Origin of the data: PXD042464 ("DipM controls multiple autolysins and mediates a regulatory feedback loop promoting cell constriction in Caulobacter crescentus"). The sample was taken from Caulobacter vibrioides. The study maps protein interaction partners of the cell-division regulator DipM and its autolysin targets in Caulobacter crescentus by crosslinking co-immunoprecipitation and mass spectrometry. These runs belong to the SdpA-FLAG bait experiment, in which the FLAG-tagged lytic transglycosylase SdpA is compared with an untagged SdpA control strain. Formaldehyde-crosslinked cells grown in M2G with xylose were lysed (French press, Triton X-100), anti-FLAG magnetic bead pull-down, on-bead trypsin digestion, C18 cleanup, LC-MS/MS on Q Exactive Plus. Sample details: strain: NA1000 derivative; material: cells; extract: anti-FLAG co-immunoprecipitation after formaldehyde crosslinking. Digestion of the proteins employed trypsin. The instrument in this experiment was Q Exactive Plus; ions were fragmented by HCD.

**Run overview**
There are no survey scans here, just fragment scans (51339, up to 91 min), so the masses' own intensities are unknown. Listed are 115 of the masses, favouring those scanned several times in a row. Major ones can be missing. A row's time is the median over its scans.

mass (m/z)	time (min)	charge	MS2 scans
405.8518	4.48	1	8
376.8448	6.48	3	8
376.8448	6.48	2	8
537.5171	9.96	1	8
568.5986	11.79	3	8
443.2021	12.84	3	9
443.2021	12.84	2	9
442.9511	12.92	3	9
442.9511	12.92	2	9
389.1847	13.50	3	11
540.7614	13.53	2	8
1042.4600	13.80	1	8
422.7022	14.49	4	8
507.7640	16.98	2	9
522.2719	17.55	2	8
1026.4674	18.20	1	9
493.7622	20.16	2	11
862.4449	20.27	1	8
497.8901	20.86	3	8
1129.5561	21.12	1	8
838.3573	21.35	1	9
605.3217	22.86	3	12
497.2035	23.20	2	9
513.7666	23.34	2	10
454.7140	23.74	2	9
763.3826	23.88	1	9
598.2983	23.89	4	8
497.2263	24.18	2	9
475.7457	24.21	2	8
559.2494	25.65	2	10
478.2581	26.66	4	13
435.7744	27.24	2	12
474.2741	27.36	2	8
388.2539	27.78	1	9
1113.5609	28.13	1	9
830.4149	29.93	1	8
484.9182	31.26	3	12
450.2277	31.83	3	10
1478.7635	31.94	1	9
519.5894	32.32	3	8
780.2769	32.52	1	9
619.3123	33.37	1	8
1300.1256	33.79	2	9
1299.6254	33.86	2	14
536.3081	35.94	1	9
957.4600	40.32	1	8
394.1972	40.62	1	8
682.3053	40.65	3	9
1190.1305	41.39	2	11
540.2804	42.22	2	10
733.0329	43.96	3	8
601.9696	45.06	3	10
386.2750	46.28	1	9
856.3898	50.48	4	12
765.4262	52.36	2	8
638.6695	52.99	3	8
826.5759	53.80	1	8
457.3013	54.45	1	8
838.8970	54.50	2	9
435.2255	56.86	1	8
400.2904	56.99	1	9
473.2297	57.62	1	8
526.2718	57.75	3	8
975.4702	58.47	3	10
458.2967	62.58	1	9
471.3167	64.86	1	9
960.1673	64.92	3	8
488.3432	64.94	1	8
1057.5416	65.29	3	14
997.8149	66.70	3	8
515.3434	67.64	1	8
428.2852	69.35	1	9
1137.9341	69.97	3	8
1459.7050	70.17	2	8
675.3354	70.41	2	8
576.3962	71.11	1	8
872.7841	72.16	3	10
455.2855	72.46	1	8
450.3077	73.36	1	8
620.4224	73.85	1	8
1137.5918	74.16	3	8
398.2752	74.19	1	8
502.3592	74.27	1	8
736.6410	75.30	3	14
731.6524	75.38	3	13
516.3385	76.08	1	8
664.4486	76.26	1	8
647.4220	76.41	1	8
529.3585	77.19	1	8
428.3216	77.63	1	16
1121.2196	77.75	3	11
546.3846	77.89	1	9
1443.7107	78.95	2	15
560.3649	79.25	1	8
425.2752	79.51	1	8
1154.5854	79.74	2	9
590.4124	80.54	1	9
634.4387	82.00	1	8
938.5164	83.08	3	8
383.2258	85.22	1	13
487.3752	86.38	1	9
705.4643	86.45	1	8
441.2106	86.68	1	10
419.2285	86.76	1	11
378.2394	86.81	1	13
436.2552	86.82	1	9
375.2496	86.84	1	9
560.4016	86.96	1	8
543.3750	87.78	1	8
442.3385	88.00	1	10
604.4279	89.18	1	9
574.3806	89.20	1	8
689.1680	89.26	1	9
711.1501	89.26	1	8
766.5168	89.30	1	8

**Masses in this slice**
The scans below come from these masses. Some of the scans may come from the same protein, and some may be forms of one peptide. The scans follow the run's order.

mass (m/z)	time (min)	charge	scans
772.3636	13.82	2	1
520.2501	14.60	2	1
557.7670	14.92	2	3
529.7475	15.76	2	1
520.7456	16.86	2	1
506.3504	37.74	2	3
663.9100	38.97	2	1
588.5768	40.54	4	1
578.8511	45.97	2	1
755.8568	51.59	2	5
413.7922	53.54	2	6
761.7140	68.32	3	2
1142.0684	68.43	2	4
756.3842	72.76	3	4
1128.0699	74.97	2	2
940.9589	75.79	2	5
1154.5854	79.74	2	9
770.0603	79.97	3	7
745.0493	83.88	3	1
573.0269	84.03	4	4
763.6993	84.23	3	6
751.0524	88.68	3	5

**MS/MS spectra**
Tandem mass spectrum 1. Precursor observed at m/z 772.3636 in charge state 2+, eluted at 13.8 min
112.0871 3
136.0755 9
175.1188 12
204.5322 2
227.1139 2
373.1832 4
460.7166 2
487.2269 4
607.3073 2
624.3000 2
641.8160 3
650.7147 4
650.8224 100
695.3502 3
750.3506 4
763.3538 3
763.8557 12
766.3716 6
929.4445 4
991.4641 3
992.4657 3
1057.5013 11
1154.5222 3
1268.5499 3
Candidate sequences:
1. AGDSRGAYAAAYNTR (99%)
From: Soluble lytic murein transglycosylase SdpA (sdpA, A0A0H3C7P1)
Marked peaks: y1 at 175.1188, y5 at 624.3000, y6 at 695.3502, y7 at 766.3716, y8 at 929.4445, y10 at 1057.5013, y11^2 at 607.3073, y12^2 at 650.8224, b5 at 487.2269, b10^2 at 460.7166, b11 at 991.4641, b12 at 1154.5222, b13 at 1268.5499, y3-17 at 373.1832, y12-18^2 at 641.8160, precursor-18^2 at 763.3538, precursor-17^2 at 763.8557, Imm-R-17 at 112.0871, Imm-Y at 136.0755, b11+i at 992.4657

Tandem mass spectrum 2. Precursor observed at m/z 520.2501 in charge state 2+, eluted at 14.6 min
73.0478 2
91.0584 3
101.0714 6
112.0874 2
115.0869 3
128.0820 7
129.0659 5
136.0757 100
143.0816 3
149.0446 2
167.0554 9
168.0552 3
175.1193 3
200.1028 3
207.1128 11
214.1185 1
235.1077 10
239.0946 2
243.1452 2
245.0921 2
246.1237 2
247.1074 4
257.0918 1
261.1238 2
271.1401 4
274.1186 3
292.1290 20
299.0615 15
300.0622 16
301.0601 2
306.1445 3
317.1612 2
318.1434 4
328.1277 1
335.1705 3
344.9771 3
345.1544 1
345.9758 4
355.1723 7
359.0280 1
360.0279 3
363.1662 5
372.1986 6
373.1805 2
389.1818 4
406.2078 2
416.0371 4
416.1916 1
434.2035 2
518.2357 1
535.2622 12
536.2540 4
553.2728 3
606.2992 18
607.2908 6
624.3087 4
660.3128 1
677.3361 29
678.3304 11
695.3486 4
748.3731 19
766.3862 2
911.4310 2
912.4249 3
Candidate sequences:
1. GAYAAAYNT[Dehydrated]R (90%)
From: Soluble lytic murein transglycosylase SdpA (sdpA, A0A0H3C7P1)
Marked peaks: y1 at 175.1193, y3 at 372.1986, y4 at 535.2622, y5 at 606.2992, y6 at 677.3361, y7 at 748.3731, y8 at 911.4310, b2 at 129.0659, b3 at 292.1290, b4 at 363.1662, b5 at 434.2035, y3-17 at 355.1723, y4-17 at 518.2357, y6-17 at 660.3128, b3-18 at 274.1186, b4-18 at 345.1544, b5-18 at 416.1916, a2 at 101.0714, a4 at 335.1705, a5 at 406.2078, AA-28 internal at 115.0869, AA internal at 143.0816, AY-28 internal at 207.1128, AAA internal at 214.1185, AY internal at 235.1077, AYA internal at 306.1445, Imm-R-17 at 112.0874, Imm-Y at 136.0757

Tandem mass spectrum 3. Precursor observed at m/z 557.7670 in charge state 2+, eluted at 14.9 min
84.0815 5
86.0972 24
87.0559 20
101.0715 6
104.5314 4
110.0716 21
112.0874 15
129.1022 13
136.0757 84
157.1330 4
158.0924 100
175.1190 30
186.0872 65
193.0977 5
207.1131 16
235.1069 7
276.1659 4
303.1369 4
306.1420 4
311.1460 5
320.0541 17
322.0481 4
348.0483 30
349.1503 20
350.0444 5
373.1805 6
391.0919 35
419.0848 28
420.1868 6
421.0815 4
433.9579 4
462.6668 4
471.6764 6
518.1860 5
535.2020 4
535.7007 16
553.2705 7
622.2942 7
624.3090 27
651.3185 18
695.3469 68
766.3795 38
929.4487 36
Compared with scan 1, the neutral mass is about 429.19 Da lighter. Recurring here: scan 1's y1, y5, y6, y7 and y8.
Candidate sequences:
1. [Carbamidomethyl]-GAYAAAYNTR (70%)
From: Soluble lytic murein transglycosylase SdpA (sdpA, A0A0H3C7P1), if the peptide is right
Marked peaks: y1 at 175.1190, y2 at 276.1659, y4 at 553.2705, y5 at 624.3090, y6 at 695.3469, y7 at 766.3795, y8 at 929.4487, b2 at 186.0872, b3 at 349.1503, b4 at 420.1868, y3-17 at 373.1805, a1 at 87.0559, a2 at 158.0924, AY-28 internal at 207.1131, AY internal at 235.1069, AYA internal at 306.1420, Imm-R-17 at 112.0874, Imm-Y at 136.0757

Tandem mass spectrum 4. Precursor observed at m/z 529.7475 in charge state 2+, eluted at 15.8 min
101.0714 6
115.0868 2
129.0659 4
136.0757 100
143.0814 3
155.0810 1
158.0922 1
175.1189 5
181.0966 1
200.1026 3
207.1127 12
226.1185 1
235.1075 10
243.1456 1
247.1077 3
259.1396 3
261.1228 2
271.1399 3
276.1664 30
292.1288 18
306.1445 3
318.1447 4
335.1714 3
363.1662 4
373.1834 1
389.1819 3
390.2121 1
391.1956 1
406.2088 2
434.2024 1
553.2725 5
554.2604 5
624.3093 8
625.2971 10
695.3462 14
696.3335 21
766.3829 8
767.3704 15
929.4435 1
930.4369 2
Compared with scan 2, the neutral mass is about 18.99 Da heavier. Shared peaks include that scan's b2, b3, b4, b5 and y1. Moved by the same mass: scan 2's y3 to 391.1956, y4 to 554.2604, y5 to 625.2971, y6 to 696.3335, y7 to 767.3704.
Candidate sequences:
1. GAYAAAYN[Deamidated]TR (98%)
From: Soluble lytic murein transglycosylase SdpA (sdpA, A0A0H3C7P1)
Marked peaks: y1 at 175.1189, y2 at 276.1664, y3 at 391.1956, y4 at 554.2604, y5 at 625.2971, y6 at 696.3335, y7 at 767.3704, y8 at 930.4369, b2 at 129.0659, b3 at 292.1288, b4 at 363.1662, b5 at 434.2024, y1-17 at 158.0922, y2-17 at 259.1396, y3-18 at 373.1834, a2 at 101.0714, a4 at 335.1714, a5 at 406.2088, AA-28 internal at 115.0868, AA internal at 143.0814, AY-28 internal at 207.1127, AY internal at 235.1075, AYA internal at 306.1445, Imm-Y at 136.0757

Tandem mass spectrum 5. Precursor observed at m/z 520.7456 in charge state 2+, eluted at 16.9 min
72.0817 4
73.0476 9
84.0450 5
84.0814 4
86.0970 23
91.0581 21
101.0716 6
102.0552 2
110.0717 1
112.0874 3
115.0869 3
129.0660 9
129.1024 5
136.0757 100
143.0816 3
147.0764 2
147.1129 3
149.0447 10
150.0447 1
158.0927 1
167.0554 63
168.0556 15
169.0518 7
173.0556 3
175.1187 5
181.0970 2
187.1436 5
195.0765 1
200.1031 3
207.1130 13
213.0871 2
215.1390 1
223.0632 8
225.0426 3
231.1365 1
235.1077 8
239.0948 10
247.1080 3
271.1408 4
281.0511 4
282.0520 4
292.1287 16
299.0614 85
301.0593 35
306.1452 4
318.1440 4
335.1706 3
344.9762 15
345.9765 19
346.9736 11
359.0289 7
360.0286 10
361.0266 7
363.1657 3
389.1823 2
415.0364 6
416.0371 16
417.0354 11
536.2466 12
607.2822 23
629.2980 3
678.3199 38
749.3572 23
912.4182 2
Relative to scan 2, this peptide measures about 0.99 Da heavier. Recurring here: scan 2's b2, b3, b4 and y1. Moved by the same mass: that scan's y4 to 536.2466, y5 to 607.2822, y6 to 678.3199, y7 to 749.3572, y8 to 912.4182.
Candidate sequences:
1. GAYAAAYN[Ammonia-loss]TR (70%)
From: Soluble lytic murein transglycosylase SdpA (sdpA, A0A0H3C7P1), if the peptide is right
Marked peaks: y1 at 175.1187, y4 at 536.2466, y5 at 607.2822, y6 at 678.3199, y7 at 749.3572, y8 at 912.4182, b2 at 129.0660, b3 at 292.1287, b4 at 363.1657, y1-17 at 158.0927, a2 at 101.0716, a4 at 335.1706, AYA internal at 306.1452, Imm-R-17 at 112.0874, Imm-Y at 136.0757

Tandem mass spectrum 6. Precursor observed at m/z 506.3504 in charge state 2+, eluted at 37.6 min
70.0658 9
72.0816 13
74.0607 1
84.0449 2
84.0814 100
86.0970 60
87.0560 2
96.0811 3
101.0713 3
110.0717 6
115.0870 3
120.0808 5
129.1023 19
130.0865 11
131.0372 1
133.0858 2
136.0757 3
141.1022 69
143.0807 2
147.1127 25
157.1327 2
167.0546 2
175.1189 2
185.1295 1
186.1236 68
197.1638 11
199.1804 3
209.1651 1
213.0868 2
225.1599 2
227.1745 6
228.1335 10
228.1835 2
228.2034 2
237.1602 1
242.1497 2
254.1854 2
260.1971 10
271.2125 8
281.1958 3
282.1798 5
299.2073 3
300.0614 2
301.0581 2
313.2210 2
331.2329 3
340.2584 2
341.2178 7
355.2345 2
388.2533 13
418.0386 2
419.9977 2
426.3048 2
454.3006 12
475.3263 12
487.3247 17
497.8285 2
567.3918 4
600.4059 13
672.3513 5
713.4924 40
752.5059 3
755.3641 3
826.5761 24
Candidate sequences:
1. [Carbamidomethyl]-KLLIVGALK (75%)
2. K[Carbamidomethyl]LLIVGALK (10%)
Positional isomers that this scan does not fully resolve.
From: Soluble lytic murein transglycosylase SdpA (sdpA, A0A0H3C7P1)
Marked peaks (top candidate): y1 at 147.1127, y2 at 260.1971, y3 at 331.2329, y4 at 388.2533, y5 at 487.3247, y6 at 600.4059, y7 at 713.4924, y8 at 826.5761, b1 at 186.1236, b2 at 299.2073, b7 at 752.5059, y1-18 at 129.1023, y1-17 at 130.0865, y3-18 at 313.2210, b2-18 at 281.1958, b2-17 at 282.1798, b4-18^2 at 254.1854, a2 at 271.2125, AL-28 internal at 157.1327, AL internal at 185.1295, LL-28 internal at 199.1804, LL internal at 227.1745, VGA internal at 228.1335, GAL internal at 242.1497, LLI internal at 340.2584, IVGA internal at 341.2178, Imm-V at 72.0816, Imm-K-17 at 84.0814, Imm-L/I at 86.0970

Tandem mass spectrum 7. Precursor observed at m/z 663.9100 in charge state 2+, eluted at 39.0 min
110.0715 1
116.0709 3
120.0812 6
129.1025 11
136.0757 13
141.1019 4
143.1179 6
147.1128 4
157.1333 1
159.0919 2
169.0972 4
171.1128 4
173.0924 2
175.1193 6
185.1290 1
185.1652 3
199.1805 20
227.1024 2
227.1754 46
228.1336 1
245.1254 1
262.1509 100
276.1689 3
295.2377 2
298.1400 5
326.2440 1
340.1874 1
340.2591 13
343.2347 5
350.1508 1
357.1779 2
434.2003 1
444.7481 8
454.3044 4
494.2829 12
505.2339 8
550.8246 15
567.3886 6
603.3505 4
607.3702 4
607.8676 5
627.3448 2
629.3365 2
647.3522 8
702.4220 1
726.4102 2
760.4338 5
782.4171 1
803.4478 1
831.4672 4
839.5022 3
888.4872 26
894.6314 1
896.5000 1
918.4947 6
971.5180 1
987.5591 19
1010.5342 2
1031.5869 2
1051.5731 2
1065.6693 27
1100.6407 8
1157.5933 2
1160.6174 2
Candidate sequences:
1. LLIVGALK[Methyl]AGDSR (90%)
From: Soluble lytic murein transglycosylase SdpA (sdpA, A0A0H3C7P1)
Marked peaks: y1 at 175.1193, y2 at 262.1509, y4 at 434.2003, y5 at 505.2339, y6 at 647.3522, y7 at 760.4338, y8 at 831.4672, y9 at 888.4872, y9^2 at 444.7481, y10 at 987.5591, y10^2 at 494.2829, y11 at 1100.6407, y11^2 at 550.8246, y12^2 at 607.3702, b2 at 227.1754, b3 at 340.2591, b6 at 567.3886, b11 at 1065.6693, y2-17 at 245.1254, y6-18 at 629.3365, a2 at 199.1805, AL-28 internal at 157.1333, AL internal at 185.1290, VGA internal at 228.1336, LIV internal at 326.2440, y12^2+i at 607.8676

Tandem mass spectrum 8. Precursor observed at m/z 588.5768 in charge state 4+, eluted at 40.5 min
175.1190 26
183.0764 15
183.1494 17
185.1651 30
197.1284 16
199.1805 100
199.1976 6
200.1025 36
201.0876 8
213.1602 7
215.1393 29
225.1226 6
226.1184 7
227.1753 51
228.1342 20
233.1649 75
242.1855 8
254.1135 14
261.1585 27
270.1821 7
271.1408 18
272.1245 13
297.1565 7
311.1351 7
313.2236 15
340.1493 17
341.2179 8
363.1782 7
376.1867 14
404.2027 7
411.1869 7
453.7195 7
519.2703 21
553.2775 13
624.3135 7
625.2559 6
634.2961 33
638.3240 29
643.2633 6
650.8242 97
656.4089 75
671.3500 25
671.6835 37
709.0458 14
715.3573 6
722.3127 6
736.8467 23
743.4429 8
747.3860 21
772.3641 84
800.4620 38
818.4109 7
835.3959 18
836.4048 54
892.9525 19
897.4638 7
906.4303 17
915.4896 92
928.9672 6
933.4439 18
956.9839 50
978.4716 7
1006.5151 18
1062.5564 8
Relative to scan 1, this peptide measures about 807.57 Da heavier. The peaks in common include scan 1's y1, y5 and y12^2.
Candidate sequences:
1. LLIVGALKAGDSRGAYAAAYNTR (99%)
From: Soluble lytic murein transglycosylase SdpA (sdpA, A0A0H3C7P1)
Marked peaks: y1 at 175.1190, y4 at 553.2775, y5 at 624.3135, y12^2 at 650.8242, y14^2 at 736.8467, y15^2 at 772.3641, y16^2 at 836.4048, y17^2 at 892.9525, y19^2 at 956.9839, y19^3 at 638.3240, y20^2 at 1006.5151, y20^3 at 671.3500, y21^3 at 709.0458, b2 at 227.1753, a2 at 199.1805, IV-28 internal at 185.1651, IV internal at 213.1602, VGA internal at 228.1342, LK internal at 242.1855, IVG internal at 270.1821, ALK internal at 313.2236, IVGA internal at 341.2179, y20^3+i at 671.6835

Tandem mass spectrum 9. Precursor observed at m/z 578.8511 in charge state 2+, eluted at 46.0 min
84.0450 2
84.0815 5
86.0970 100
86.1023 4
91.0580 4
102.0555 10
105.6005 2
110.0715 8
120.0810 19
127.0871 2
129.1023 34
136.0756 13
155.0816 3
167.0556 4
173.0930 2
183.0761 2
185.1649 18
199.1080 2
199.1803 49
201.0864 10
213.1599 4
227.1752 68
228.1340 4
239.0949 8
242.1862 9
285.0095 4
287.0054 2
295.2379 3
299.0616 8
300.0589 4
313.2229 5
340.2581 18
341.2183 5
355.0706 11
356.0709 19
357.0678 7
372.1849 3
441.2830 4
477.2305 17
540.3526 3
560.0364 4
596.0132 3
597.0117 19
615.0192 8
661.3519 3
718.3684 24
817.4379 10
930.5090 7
Relative to scan 7, the neutral mass is about 170.12 Da lighter. Recurring here: scan 7's b2 and b3. Shifted by that mass: that scan's y6 to 477.2305 (y5 here), y8 to 661.3519 (y7 here), y9 to 718.3684 (y8 here), y10 to 817.4379 (y9 here), y11 to 930.5090 (y10 here).
Candidate sequences:
1. LLIVGALKAGDS (80%)
From: Soluble lytic murein transglycosylase SdpA (sdpA, A0A0H3C7P1), if the peptide is right
Marked peaks: y5 at 477.2305, y7 at 661.3519, y8 at 718.3684, y9 at 817.4379, y10 at 930.5090, b2 at 227.1752, b3 at 340.2581, a2 at 199.1803, IV-28 internal at 185.1649, IV internal at 213.1599, VGA internal at 228.1340, LK internal at 242.1862, ALK internal at 313.2229, IVGA internal at 341.2183, KAGD internal at 372.1849, Imm-K-17 at 84.0815, Imm-L/I at 86.0970

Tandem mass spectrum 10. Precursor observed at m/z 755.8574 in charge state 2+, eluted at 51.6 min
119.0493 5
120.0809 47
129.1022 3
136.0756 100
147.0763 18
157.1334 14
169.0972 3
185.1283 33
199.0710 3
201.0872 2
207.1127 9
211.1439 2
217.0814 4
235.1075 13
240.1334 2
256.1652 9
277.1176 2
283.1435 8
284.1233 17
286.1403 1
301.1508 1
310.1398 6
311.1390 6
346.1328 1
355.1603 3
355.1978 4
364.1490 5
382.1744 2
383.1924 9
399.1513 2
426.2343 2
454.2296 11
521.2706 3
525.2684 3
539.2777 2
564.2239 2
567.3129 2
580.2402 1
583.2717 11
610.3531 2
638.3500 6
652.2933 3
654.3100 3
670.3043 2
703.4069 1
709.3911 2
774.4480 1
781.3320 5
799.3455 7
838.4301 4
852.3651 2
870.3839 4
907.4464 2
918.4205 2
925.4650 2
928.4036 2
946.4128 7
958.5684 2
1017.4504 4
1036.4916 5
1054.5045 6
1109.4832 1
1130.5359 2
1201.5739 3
Candidate sequences:
1. ALAPADVAESEFYAG (99%)
From: Soluble lytic murein transglycosylase SdpA (sdpA, A0A0H3C7P1)
Marked peaks: y2 at 147.0763, y3 at 310.1398, b2 at 185.1283, b3 at 256.1652, b6 at 539.2777, b7 at 638.3500, b8 at 709.3911, b9 at 838.4301, b10 at 925.4650, b11 at 1054.5045, b12 at 1201.5739, b6-18 at 521.2706, b10-18 at 907.4464, b11-18 at 1036.4916, a2 at 157.1334, a7 at 610.3531, AP internal at 169.0972, ES-18 internal at 199.0710, AE internal at 201.0872, YA-28 internal at 207.1127, ES internal at 217.0814, YA internal at 235.1075, APA internal at 240.1334, EF internal at 277.1176, FY-28 internal at 283.1435, PAD internal at 284.1233, ADV internal at 286.1403, FY internal at 311.1390, APAD internal at 355.1603, SEF internal at 364.1490, FYA internal at 382.1744, PADV internal at 383.1924, PADVA internal at 454.2296, PADVAE internal at 583.2717, Imm-F at 120.0809, Imm-Y at 136.0756

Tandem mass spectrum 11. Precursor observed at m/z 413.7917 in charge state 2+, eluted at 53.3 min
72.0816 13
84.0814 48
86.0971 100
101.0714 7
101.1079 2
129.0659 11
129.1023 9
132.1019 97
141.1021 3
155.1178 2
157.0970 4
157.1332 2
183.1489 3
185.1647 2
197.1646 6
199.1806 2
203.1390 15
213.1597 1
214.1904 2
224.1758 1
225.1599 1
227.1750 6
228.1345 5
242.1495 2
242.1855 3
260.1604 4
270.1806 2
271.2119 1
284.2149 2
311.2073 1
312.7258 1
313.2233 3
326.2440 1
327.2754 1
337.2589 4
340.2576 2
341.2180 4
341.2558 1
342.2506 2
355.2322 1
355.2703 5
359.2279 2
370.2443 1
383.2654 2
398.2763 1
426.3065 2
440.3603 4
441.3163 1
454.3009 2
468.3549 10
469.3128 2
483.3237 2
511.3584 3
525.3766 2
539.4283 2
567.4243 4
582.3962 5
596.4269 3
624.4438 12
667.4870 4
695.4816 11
Candidate sequences:
1. KLLIVGAL (99%)
From: Soluble lytic murein transglycosylase SdpA (sdpA, A0A0H3C7P1)
Marked peaks: y1 at 132.1019, y2 at 203.1390, y3 at 260.1604, y4 at 359.2279, b2 at 242.1855, b3 at 355.2703, b4 at 468.3549, b5 at 567.4243, b5^2 at 284.2149, b6 at 624.4438, b6^2 at 312.7258, b7 at 695.4816, y3-18 at 242.1495, y4-18 at 341.2180, b2-18 at 224.1758, b2-17 at 225.1599, b3-18 at 337.2589, a1 at 101.1079, a2 at 214.1904, a3 at 327.2754, a4 at 440.3603, a5 at 539.4283, a7 at 667.4870, GA-28 internal at 101.0714, GA internal at 129.0659, VG-28 internal at 129.1023, VG internal at 157.0970, IV-28 internal at 185.1647, LL-28 internal at 199.1806, IV internal at 213.1597, LL internal at 227.1750, VGA internal at 228.1345, IVG internal at 270.1806, LIV internal at 326.2440, LLI internal at 340.2576, LIVG internal at 383.2654, Imm-V at 72.0816, Imm-K-17 at 84.0814, Imm-L/I at 86.0971

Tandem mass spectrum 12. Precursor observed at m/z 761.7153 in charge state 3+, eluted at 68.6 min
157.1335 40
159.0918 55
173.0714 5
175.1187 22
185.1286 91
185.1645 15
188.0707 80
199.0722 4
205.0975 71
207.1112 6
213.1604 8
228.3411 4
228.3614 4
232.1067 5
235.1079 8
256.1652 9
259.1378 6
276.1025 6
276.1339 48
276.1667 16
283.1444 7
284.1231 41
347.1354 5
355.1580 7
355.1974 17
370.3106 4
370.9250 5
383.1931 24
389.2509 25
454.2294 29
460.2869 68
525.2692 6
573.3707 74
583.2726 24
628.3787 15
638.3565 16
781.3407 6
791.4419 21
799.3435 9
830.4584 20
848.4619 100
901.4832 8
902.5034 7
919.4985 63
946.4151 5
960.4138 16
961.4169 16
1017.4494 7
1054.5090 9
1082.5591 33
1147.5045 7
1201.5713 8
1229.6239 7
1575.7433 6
Compared with scan 10, this peptide measures about 772.42 Da heavier. Recurring here: scan 10's b2, b3, b7, b11 and b12. Shifted by that mass: scan 10's y2 to 919.4985 (y8 here), y3 to 1082.5591 (y9 here).
Candidate sequences:
1. ALAPADVAESEFYAGW[Dioxidation]IALTR (90%)
From: Soluble lytic murein transglycosylase SdpA (sdpA, A0A0H3C7P1)
Marked peaks: y1 at 175.1187, y2 at 276.1667, y3 at 389.2509, y4 at 460.2869, y5 at 573.3707, y6 at 791.4419, y7 at 848.4619, y8 at 919.4985, y9 at 1082.5591, y10 at 1229.6239, b2 at 185.1286, b3 at 256.1652, b7 at 638.3565, b11 at 1054.5090, b12 at 1201.5713, y2-17 at 259.1378, y7-18 at 830.4584, y8-18 at 901.4832, a2 at 157.1335, YA-28 internal at 207.1112, YA internal at 235.1079, PAD internal at 284.1231, AGW[Dioxidation] internal at 347.1354, APAD internal at 355.1580, PADV internal at 383.1931, PADVA internal at 454.2294, PADVAE internal at 583.2726, Imm-W at 159.0918

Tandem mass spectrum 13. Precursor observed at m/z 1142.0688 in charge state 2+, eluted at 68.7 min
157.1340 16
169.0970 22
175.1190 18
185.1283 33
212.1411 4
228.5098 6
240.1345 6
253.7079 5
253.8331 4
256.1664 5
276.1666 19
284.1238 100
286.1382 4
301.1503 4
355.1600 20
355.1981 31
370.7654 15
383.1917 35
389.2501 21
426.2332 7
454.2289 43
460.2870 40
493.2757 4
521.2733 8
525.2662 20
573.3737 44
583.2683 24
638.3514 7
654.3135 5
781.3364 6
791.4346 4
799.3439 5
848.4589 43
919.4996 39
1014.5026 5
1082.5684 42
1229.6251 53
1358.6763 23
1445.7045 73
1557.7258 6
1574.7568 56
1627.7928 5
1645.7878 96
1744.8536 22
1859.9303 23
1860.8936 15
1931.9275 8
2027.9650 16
The same neutral mass as scan 12, at another charge and at about the same time. Recurring here: scan 12's y3, y4, y5, y6, y7, y8, y9 and y10.
Candidate sequences:
1. ALAPADVAESEFYAGW[Dioxidation]IALTR (90%)
From: Soluble lytic murein transglycosylase SdpA (sdpA, A0A0H3C7P1)
Marked peaks: y1 at 175.1190, y2 at 276.1666, y3 at 389.2501, y4 at 460.2870, y5 at 573.3737, y6 at 791.4346, y7 at 848.4589, y8 at 919.4996, y9 at 1082.5684, y10 at 1229.6251, y11 at 1358.6763, y12 at 1445.7045, y13 at 1574.7568, y14 at 1645.7878, y15 at 1744.8536, y18 at 2027.9650, b2 at 185.1283, b3 at 256.1664, b7 at 638.3514, y13-17 at 1557.7258, y14-18 at 1627.7928, b6-18 at 521.2733, a2 at 157.1340, AP internal at 169.0970, APA internal at 240.1345, PAD internal at 284.1238, ADV internal at 286.1382, APAD internal at 355.1600, PADV internal at 383.1917, PADVA internal at 454.2289, PADVAE internal at 583.2683

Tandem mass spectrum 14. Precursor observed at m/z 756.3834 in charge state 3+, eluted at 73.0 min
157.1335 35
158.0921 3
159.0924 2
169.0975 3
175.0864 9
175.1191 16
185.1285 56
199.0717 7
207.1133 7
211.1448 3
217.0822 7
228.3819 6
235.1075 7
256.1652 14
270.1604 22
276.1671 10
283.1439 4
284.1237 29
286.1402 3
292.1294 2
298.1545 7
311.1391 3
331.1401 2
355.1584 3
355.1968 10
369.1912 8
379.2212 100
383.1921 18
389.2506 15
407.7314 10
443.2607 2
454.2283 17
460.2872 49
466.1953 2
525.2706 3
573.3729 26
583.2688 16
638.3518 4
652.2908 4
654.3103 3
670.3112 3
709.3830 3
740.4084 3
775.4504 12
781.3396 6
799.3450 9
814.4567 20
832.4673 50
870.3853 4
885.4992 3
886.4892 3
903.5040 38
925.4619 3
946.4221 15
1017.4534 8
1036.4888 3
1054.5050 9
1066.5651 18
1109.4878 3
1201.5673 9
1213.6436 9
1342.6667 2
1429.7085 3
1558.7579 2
Relative to scan 13, this peptide measures about 15.99 Da lighter. Recurring here: scan 13's b2, b3, b7, y1, y2, y3, y4 and y5. Shifted by that mass: that scan's y6 to 775.4504, y7 to 832.4673, y8 to 903.5040, y9 to 1066.5651, y10 to 1213.6436.
Candidate sequences:
1. ALAPADVAESEFYAGW[Oxidation]IALTR (90%)
From: Soluble lytic murein transglycosylase SdpA (sdpA, A0A0H3C7P1)
Marked peaks: y1 at 175.1191, y2 at 276.1671, y3 at 389.2506, y4 at 460.2872, y5 at 573.3729, y6 at 775.4504, y7 at 832.4673, y8 at 903.5040, y9 at 1066.5651, y10 at 1213.6436, y11 at 1342.6667, y12 at 1429.7085, y13 at 1558.7579, b2 at 185.1285, b3 at 256.1652, b7 at 638.3518, b8 at 709.3830, b10 at 925.4619, b11 at 1054.5050, b12 at 1201.5673, y1-17 at 158.0921, y4-17 at 443.2607, y6-18^2 at 379.2212, y7-18 at 814.4567, y7-18^2 at 407.7314, y8-18 at 885.4992, y9-17^2 at 525.2706, b11-18 at 1036.4888, a2 at 157.1335, AP internal at 169.0975, ES-18 internal at 199.0717, YA-28 internal at 207.1133, ES internal at 217.0822, YA internal at 235.1075, FY-28 internal at 283.1439, PAD internal at 284.1237, ADV internal at 286.1402, YAG internal at 292.1294, FY internal at 311.1391, AGW[Oxidation] internal at 331.1401, APAD internal at 355.1584, PADV internal at 383.1921, PADVA internal at 454.2283, PADVAE internal at 583.2688, Imm-W at 159.0924

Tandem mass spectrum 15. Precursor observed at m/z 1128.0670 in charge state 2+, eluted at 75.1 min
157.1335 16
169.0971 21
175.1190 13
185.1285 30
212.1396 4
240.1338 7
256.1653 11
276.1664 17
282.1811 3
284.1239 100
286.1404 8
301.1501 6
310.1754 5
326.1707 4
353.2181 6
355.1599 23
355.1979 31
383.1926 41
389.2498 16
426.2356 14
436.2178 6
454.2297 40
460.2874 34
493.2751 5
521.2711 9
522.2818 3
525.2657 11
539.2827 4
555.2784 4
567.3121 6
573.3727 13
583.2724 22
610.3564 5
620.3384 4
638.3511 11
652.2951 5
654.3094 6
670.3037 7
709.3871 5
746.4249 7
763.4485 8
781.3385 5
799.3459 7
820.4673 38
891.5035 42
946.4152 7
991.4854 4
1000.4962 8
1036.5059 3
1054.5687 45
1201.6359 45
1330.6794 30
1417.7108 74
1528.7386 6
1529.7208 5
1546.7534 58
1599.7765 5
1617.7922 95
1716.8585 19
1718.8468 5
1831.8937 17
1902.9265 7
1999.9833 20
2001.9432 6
Against scan 14, the neutral mass is about 12.01 Da lighter. Shared peaks include that scan's b3, b7, b8, y1, y2, y3, y4 and y5. Moved by the same mass: scan 14's y6 to 763.4485, y7 to 820.4673, y8 to 891.5035, y9 to 1054.5687, y10 to 1201.6359.
Candidate sequences:
1. ALAPADVAESEFYAGW[Trp->Kynurenin]IALTR (90%)
From: Soluble lytic murein transglycosylase SdpA (sdpA, A0A0H3C7P1)
Marked peaks: y1 at 175.1190, y2 at 276.1664, y3 at 389.2498, y4 at 460.2874, y5 at 573.3727, y6 at 763.4485, y7 at 820.4673, y8 at 891.5035, y9 at 1054.5687, y10 at 1201.6359, y11 at 1330.6794, y12 at 1417.7108, y13 at 1546.7534, y14 at 1617.7922, y15 at 1716.8585, y16 at 1831.8937, y17 at 1902.9265, y18 at 1999.9833, y18^2 at 1000.4962, b2 at 185.1285, b3 at 256.1653, b4 at 353.2181, b6 at 539.2827, b7 at 638.3511, b8 at 709.3871, y6-17 at 746.4249, y13-18 at 1528.7386, y13-17 at 1529.7208, y14-18 at 1599.7765, y18-18^2 at 991.4854, b6-18 at 521.2711, b7-18 at 620.3384, a2 at 157.1335, a7 at 610.3564, AP internal at 169.0971, APA internal at 240.1338, LAP internal at 282.1811, PAD internal at 284.1239, ADV internal at 286.1404, APAD internal at 355.1599, PADV internal at 383.1926, PADVA internal at 454.2297, PADVAE internal at 583.2724

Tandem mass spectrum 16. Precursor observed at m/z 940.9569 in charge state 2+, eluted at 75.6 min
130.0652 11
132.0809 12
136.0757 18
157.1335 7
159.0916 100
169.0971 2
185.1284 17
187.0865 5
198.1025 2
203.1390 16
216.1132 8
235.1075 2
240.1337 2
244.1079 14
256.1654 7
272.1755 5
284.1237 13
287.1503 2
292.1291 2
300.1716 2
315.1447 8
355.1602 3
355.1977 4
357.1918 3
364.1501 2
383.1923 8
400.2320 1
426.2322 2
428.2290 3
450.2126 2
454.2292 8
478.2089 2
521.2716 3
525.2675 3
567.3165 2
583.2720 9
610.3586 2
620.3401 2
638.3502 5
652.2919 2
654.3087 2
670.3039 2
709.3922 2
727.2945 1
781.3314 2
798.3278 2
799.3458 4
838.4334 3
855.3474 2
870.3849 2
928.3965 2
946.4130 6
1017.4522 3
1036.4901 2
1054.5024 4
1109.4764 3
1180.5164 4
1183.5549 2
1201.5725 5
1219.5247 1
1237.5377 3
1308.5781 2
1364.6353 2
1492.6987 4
Relative to scan 10, this peptide measures about 370.20 Da heavier. Shared peaks include scan 10's b2, b3, b7, b8, b9, b11 and b12.
Candidate sequences:
1. ALAPADVAESEFYAGWIA (99%)
From: Soluble lytic murein transglycosylase SdpA (sdpA, A0A0H3C7P1)
Marked peaks: y2 at 203.1390, b2 at 185.1284, b3 at 256.1654, b7 at 638.3502, b8 at 709.3922, b9 at 838.4334, b11 at 1054.5024, b12 at 1201.5725, b13 at 1364.6353, b15 at 1492.6987, y4-18 at 428.2290, b6-18 at 521.2716, b7-18 at 620.3401, b11-18 at 1036.4901, b12-18 at 1183.5549, a2 at 157.1335, a7 at 610.3586, AP internal at 169.0971, GW-28 internal at 216.1132, YA internal at 235.1075, APA internal at 240.1337, GW internal at 244.1079, WI-28 internal at 272.1755, PAD internal at 284.1237, YAG internal at 292.1291, WI internal at 300.1716, AGW internal at 315.1447, APAD internal at 355.1602, GWI internal at 357.1918, SEF internal at 364.1501, PADV internal at 383.1923, PADVA internal at 454.2292, YAGW internal at 478.2089, PADVAE internal at 583.2720, Imm-Y at 136.0757, Imm-W at 159.0916

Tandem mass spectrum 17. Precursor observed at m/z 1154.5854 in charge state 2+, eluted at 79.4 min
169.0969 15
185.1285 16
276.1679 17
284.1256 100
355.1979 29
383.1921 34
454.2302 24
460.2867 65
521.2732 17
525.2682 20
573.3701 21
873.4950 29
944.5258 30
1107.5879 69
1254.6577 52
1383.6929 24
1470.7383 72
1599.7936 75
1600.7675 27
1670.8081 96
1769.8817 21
Candidate sequences: unassigned

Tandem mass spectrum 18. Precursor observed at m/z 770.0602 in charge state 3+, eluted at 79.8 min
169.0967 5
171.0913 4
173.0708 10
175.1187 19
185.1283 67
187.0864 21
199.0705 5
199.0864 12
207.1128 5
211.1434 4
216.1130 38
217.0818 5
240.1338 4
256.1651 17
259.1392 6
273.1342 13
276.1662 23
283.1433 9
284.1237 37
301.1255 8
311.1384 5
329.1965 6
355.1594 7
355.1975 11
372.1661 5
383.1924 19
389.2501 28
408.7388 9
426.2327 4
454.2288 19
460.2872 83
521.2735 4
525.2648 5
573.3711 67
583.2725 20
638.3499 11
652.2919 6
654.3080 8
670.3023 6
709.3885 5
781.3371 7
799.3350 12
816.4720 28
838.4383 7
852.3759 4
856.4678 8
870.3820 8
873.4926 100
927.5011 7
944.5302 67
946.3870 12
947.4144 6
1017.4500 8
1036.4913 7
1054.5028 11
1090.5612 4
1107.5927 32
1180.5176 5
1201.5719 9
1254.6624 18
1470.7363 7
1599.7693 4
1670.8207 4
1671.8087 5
Candidate sequences: none found

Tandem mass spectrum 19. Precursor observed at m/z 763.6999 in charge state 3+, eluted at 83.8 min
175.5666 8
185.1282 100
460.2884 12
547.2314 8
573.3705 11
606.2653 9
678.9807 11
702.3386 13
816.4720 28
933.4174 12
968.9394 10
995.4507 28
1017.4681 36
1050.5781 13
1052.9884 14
Candidate sequences:
1. ALAPADVAESEFYAGWIALTR with a calcium ion in place of two protons (+37.947 Da) (unlocalised) (40%)
From: Soluble lytic murein transglycosylase SdpA (sdpA, A0A0H3C7P1), if the peptide is right
Marked peaks: y4 at 460.2884, y5 at 573.3705, y7 at 816.4720, y9 at 1050.5781, y16^2 at 933.4174, y17^2 at 968.9394, y18^2 at 1017.4681, y19^2 at 1052.9884, b2 at 185.1282

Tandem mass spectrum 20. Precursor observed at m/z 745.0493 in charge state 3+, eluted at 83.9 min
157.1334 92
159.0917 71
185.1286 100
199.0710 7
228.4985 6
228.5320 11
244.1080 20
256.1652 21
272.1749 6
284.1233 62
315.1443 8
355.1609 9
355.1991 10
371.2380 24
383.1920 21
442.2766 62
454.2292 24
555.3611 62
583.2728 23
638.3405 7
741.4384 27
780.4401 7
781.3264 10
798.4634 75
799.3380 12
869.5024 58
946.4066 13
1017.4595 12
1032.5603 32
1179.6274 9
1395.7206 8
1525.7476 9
Against scan 15, the neutral mass is about 21.99 Da lighter. Recurring here: scan 15's b2 and b3. Moved by the same mass: that scan's y6 to 741.4384, y7 to 798.4634, y8 to 869.5024, y9 to 1032.5603, y10 to 1179.6274.
Candidate sequences:
1. ALAPADVAESEFYAGWIALT[Dehydrated]R (85%)
From: Soluble lytic murein transglycosylase SdpA (sdpA, A0A0H3C7P1)
Marked peaks: y3 at 371.2380, y4 at 442.2766, y5 at 555.3611, y6 at 741.4384, y7 at 798.4634, y8 at 869.5024, y9 at 1032.5603, y10 at 1179.6274, b2 at 185.1286, b3 at 256.1652, a2 at 157.1334, GW internal at 244.1080, PAD internal at 284.1233, AGW internal at 315.1443, APAD internal at 355.1609, PADV internal at 383.1920, PADVA internal at 454.2292, PADVAE internal at 583.2728, Imm-W at 159.0917

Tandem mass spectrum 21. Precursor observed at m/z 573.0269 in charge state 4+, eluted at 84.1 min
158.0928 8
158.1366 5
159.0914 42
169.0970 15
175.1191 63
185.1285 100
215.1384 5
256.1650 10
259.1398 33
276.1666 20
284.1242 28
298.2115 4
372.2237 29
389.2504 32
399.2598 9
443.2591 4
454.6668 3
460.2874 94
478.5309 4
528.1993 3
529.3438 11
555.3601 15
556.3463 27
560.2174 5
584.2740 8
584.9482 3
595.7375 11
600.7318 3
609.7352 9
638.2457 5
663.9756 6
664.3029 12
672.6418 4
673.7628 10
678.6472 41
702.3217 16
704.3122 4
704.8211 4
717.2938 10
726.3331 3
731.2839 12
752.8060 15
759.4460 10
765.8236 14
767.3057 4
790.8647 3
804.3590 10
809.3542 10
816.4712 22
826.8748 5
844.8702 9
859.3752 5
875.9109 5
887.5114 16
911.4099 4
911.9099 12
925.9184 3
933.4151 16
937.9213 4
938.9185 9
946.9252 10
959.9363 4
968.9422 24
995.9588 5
Against scan 12, this peptide measures about 5.95 Da heavier. Recurring here: scan 12's b2, b3, y1, y2, y3 and y4.
Candidate sequences:
1. ALAPADVAESEFYAGWIALTR with a calcium ion in place of two protons (+37.947 Da) (unlocalised) (90%)
From: Soluble lytic murein transglycosylase SdpA (sdpA, A0A0H3C7P1)
Marked peaks: y1 at 175.1191, y2 at 276.1666, y3 at 389.2504, y4 at 460.2874, y6 at 759.4460, y7 at 816.4712, y8 at 887.5114, y12^2 at 726.3331, y13^2 at 790.8647, y15^2 at 875.9109, y16^2 at 933.4151, y17^2 at 968.9422, b2 at 185.1285, b3 at 256.1650, y1-17 at 158.0928, y2-17 at 259.1398, y3-17 at 372.2237, y4-17 at 443.2591, y5-18 at 555.3601, y5-17 at 556.3463, y17-18^2 at 959.9363, AP internal at 169.0970, LT internal at 215.1384, PAD internal at 284.1242, IAL internal at 298.2115, IALT internal at 399.2598, Imm-W at 159.0914

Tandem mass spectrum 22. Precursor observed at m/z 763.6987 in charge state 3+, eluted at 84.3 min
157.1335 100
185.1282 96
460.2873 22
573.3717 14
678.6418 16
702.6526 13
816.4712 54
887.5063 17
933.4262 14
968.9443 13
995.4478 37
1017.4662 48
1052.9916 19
Candidate sequences:
1. ALAPADVAESEFYAGWIALTR plus a calcium ion in place of two protons (+37.947 Da), site not determined (40%)
From: Soluble lytic murein transglycosylase SdpA (sdpA, A0A0H3C7P1), if the peptide is right
Marked peaks: y4 at 460.2873, y5 at 573.3717, y7 at 816.4712, y8 at 887.5063, y16^2 at 933.4262, y17^2 at 968.9443, y18^2 at 1017.4662, y18^3 at 678.6418, y19^2 at 1052.9916, b2 at 185.1282, a2 at 157.1335

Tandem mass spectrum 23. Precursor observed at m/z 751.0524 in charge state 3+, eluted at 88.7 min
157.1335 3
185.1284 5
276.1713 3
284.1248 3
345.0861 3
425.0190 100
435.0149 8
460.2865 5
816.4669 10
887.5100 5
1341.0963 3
Compared with scan 15, this peptide measures about 3.98 Da lighter. Recurring here: that scan's b2, y2 and y4. Moved by the same mass: that scan's y7 to 816.4669, y8 to 887.5100.
Candidate sequences:
1. ALAPADVAESEFYAGWIALTR (90%)
From: Soluble lytic murein transglycosylase SdpA (sdpA, A0A0H3C7P1)
Marked peaks: y2 at 276.1713, y4 at 460.2865, y7 at 816.4669, y8 at 887.5100, b2 at 185.1284, a2 at 157.1335, PAD internal at 284.1248

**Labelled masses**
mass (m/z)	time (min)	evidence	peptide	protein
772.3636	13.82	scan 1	AGDSRGAYAAAYNTR	sdpA
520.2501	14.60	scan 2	GAYAAAYNT[Dehydrated]R	sdpA
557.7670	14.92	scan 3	[Carbamidomethyl]-GAYAAAYNTR (uncertain)	sdpA, if the peptide is right
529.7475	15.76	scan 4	GAYAAAYN[Deamidated]TR	sdpA
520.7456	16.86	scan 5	GAYAAAYN[Ammonia-loss]TR (uncertain)	sdpA, if the peptide is right
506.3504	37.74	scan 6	[Carbamidomethyl]-KLLIVGALK (site uncertain)	sdpA
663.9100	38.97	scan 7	LLIVGALK[Methyl]AGDSR	sdpA
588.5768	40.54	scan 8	LLIVGALKAGDSRGAYAAAYNTR	sdpA
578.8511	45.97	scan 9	LLIVGALKAGDS (uncertain)	sdpA, if the peptide is right
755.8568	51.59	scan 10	ALAPADVAESEFYAG	sdpA
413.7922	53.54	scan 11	KLLIVGAL	sdpA
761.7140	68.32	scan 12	ALAPADVAESEFYAGW[Dioxidation]IALTR	sdpA
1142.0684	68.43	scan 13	ALAPADVAESEFYAGW[Dioxidation]IALTR	sdpA
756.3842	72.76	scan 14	ALAPADVAESEFYAGW[Oxidation]IALTR	sdpA
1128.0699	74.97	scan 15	ALAPADVAESEFYAGW[Trp->Kynurenin]IALTR	sdpA
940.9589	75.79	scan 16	ALAPADVAESEFYAGWIA	sdpA
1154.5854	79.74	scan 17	no label	-
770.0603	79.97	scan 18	no label	-
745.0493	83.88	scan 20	ALAPADVAESEFYAGWIALT[Dehydrated]R	sdpA
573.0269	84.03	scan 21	ALAPADVAESEFYAGWIALTR with a calcium ion in place of two protons (+37.947 Da); the site is not settled	sdpA
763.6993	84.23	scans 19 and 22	ALAPADVAESEFYAGWIALTR, carrying a calcium ion in place of two protons (+37.947 Da) at an undetermined site (only a guess)	sdpA, if the peptide is right
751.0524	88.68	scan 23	ALAPADVAESEFYAGWIALTR	sdpA

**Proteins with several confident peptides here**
- Scans 1, 2, 4, 6, 7, 8, 10, 11, 12, 13, 14, 15, 16, 20, 21 and 23: 9 peptides of Soluble lytic murein transglycosylase SdpA (sdpA, A0A0H3C7P1). These scans cover residues 308-352 of its 699 residues. Scans 3, 5, 9, 19 and 22 may belong here too.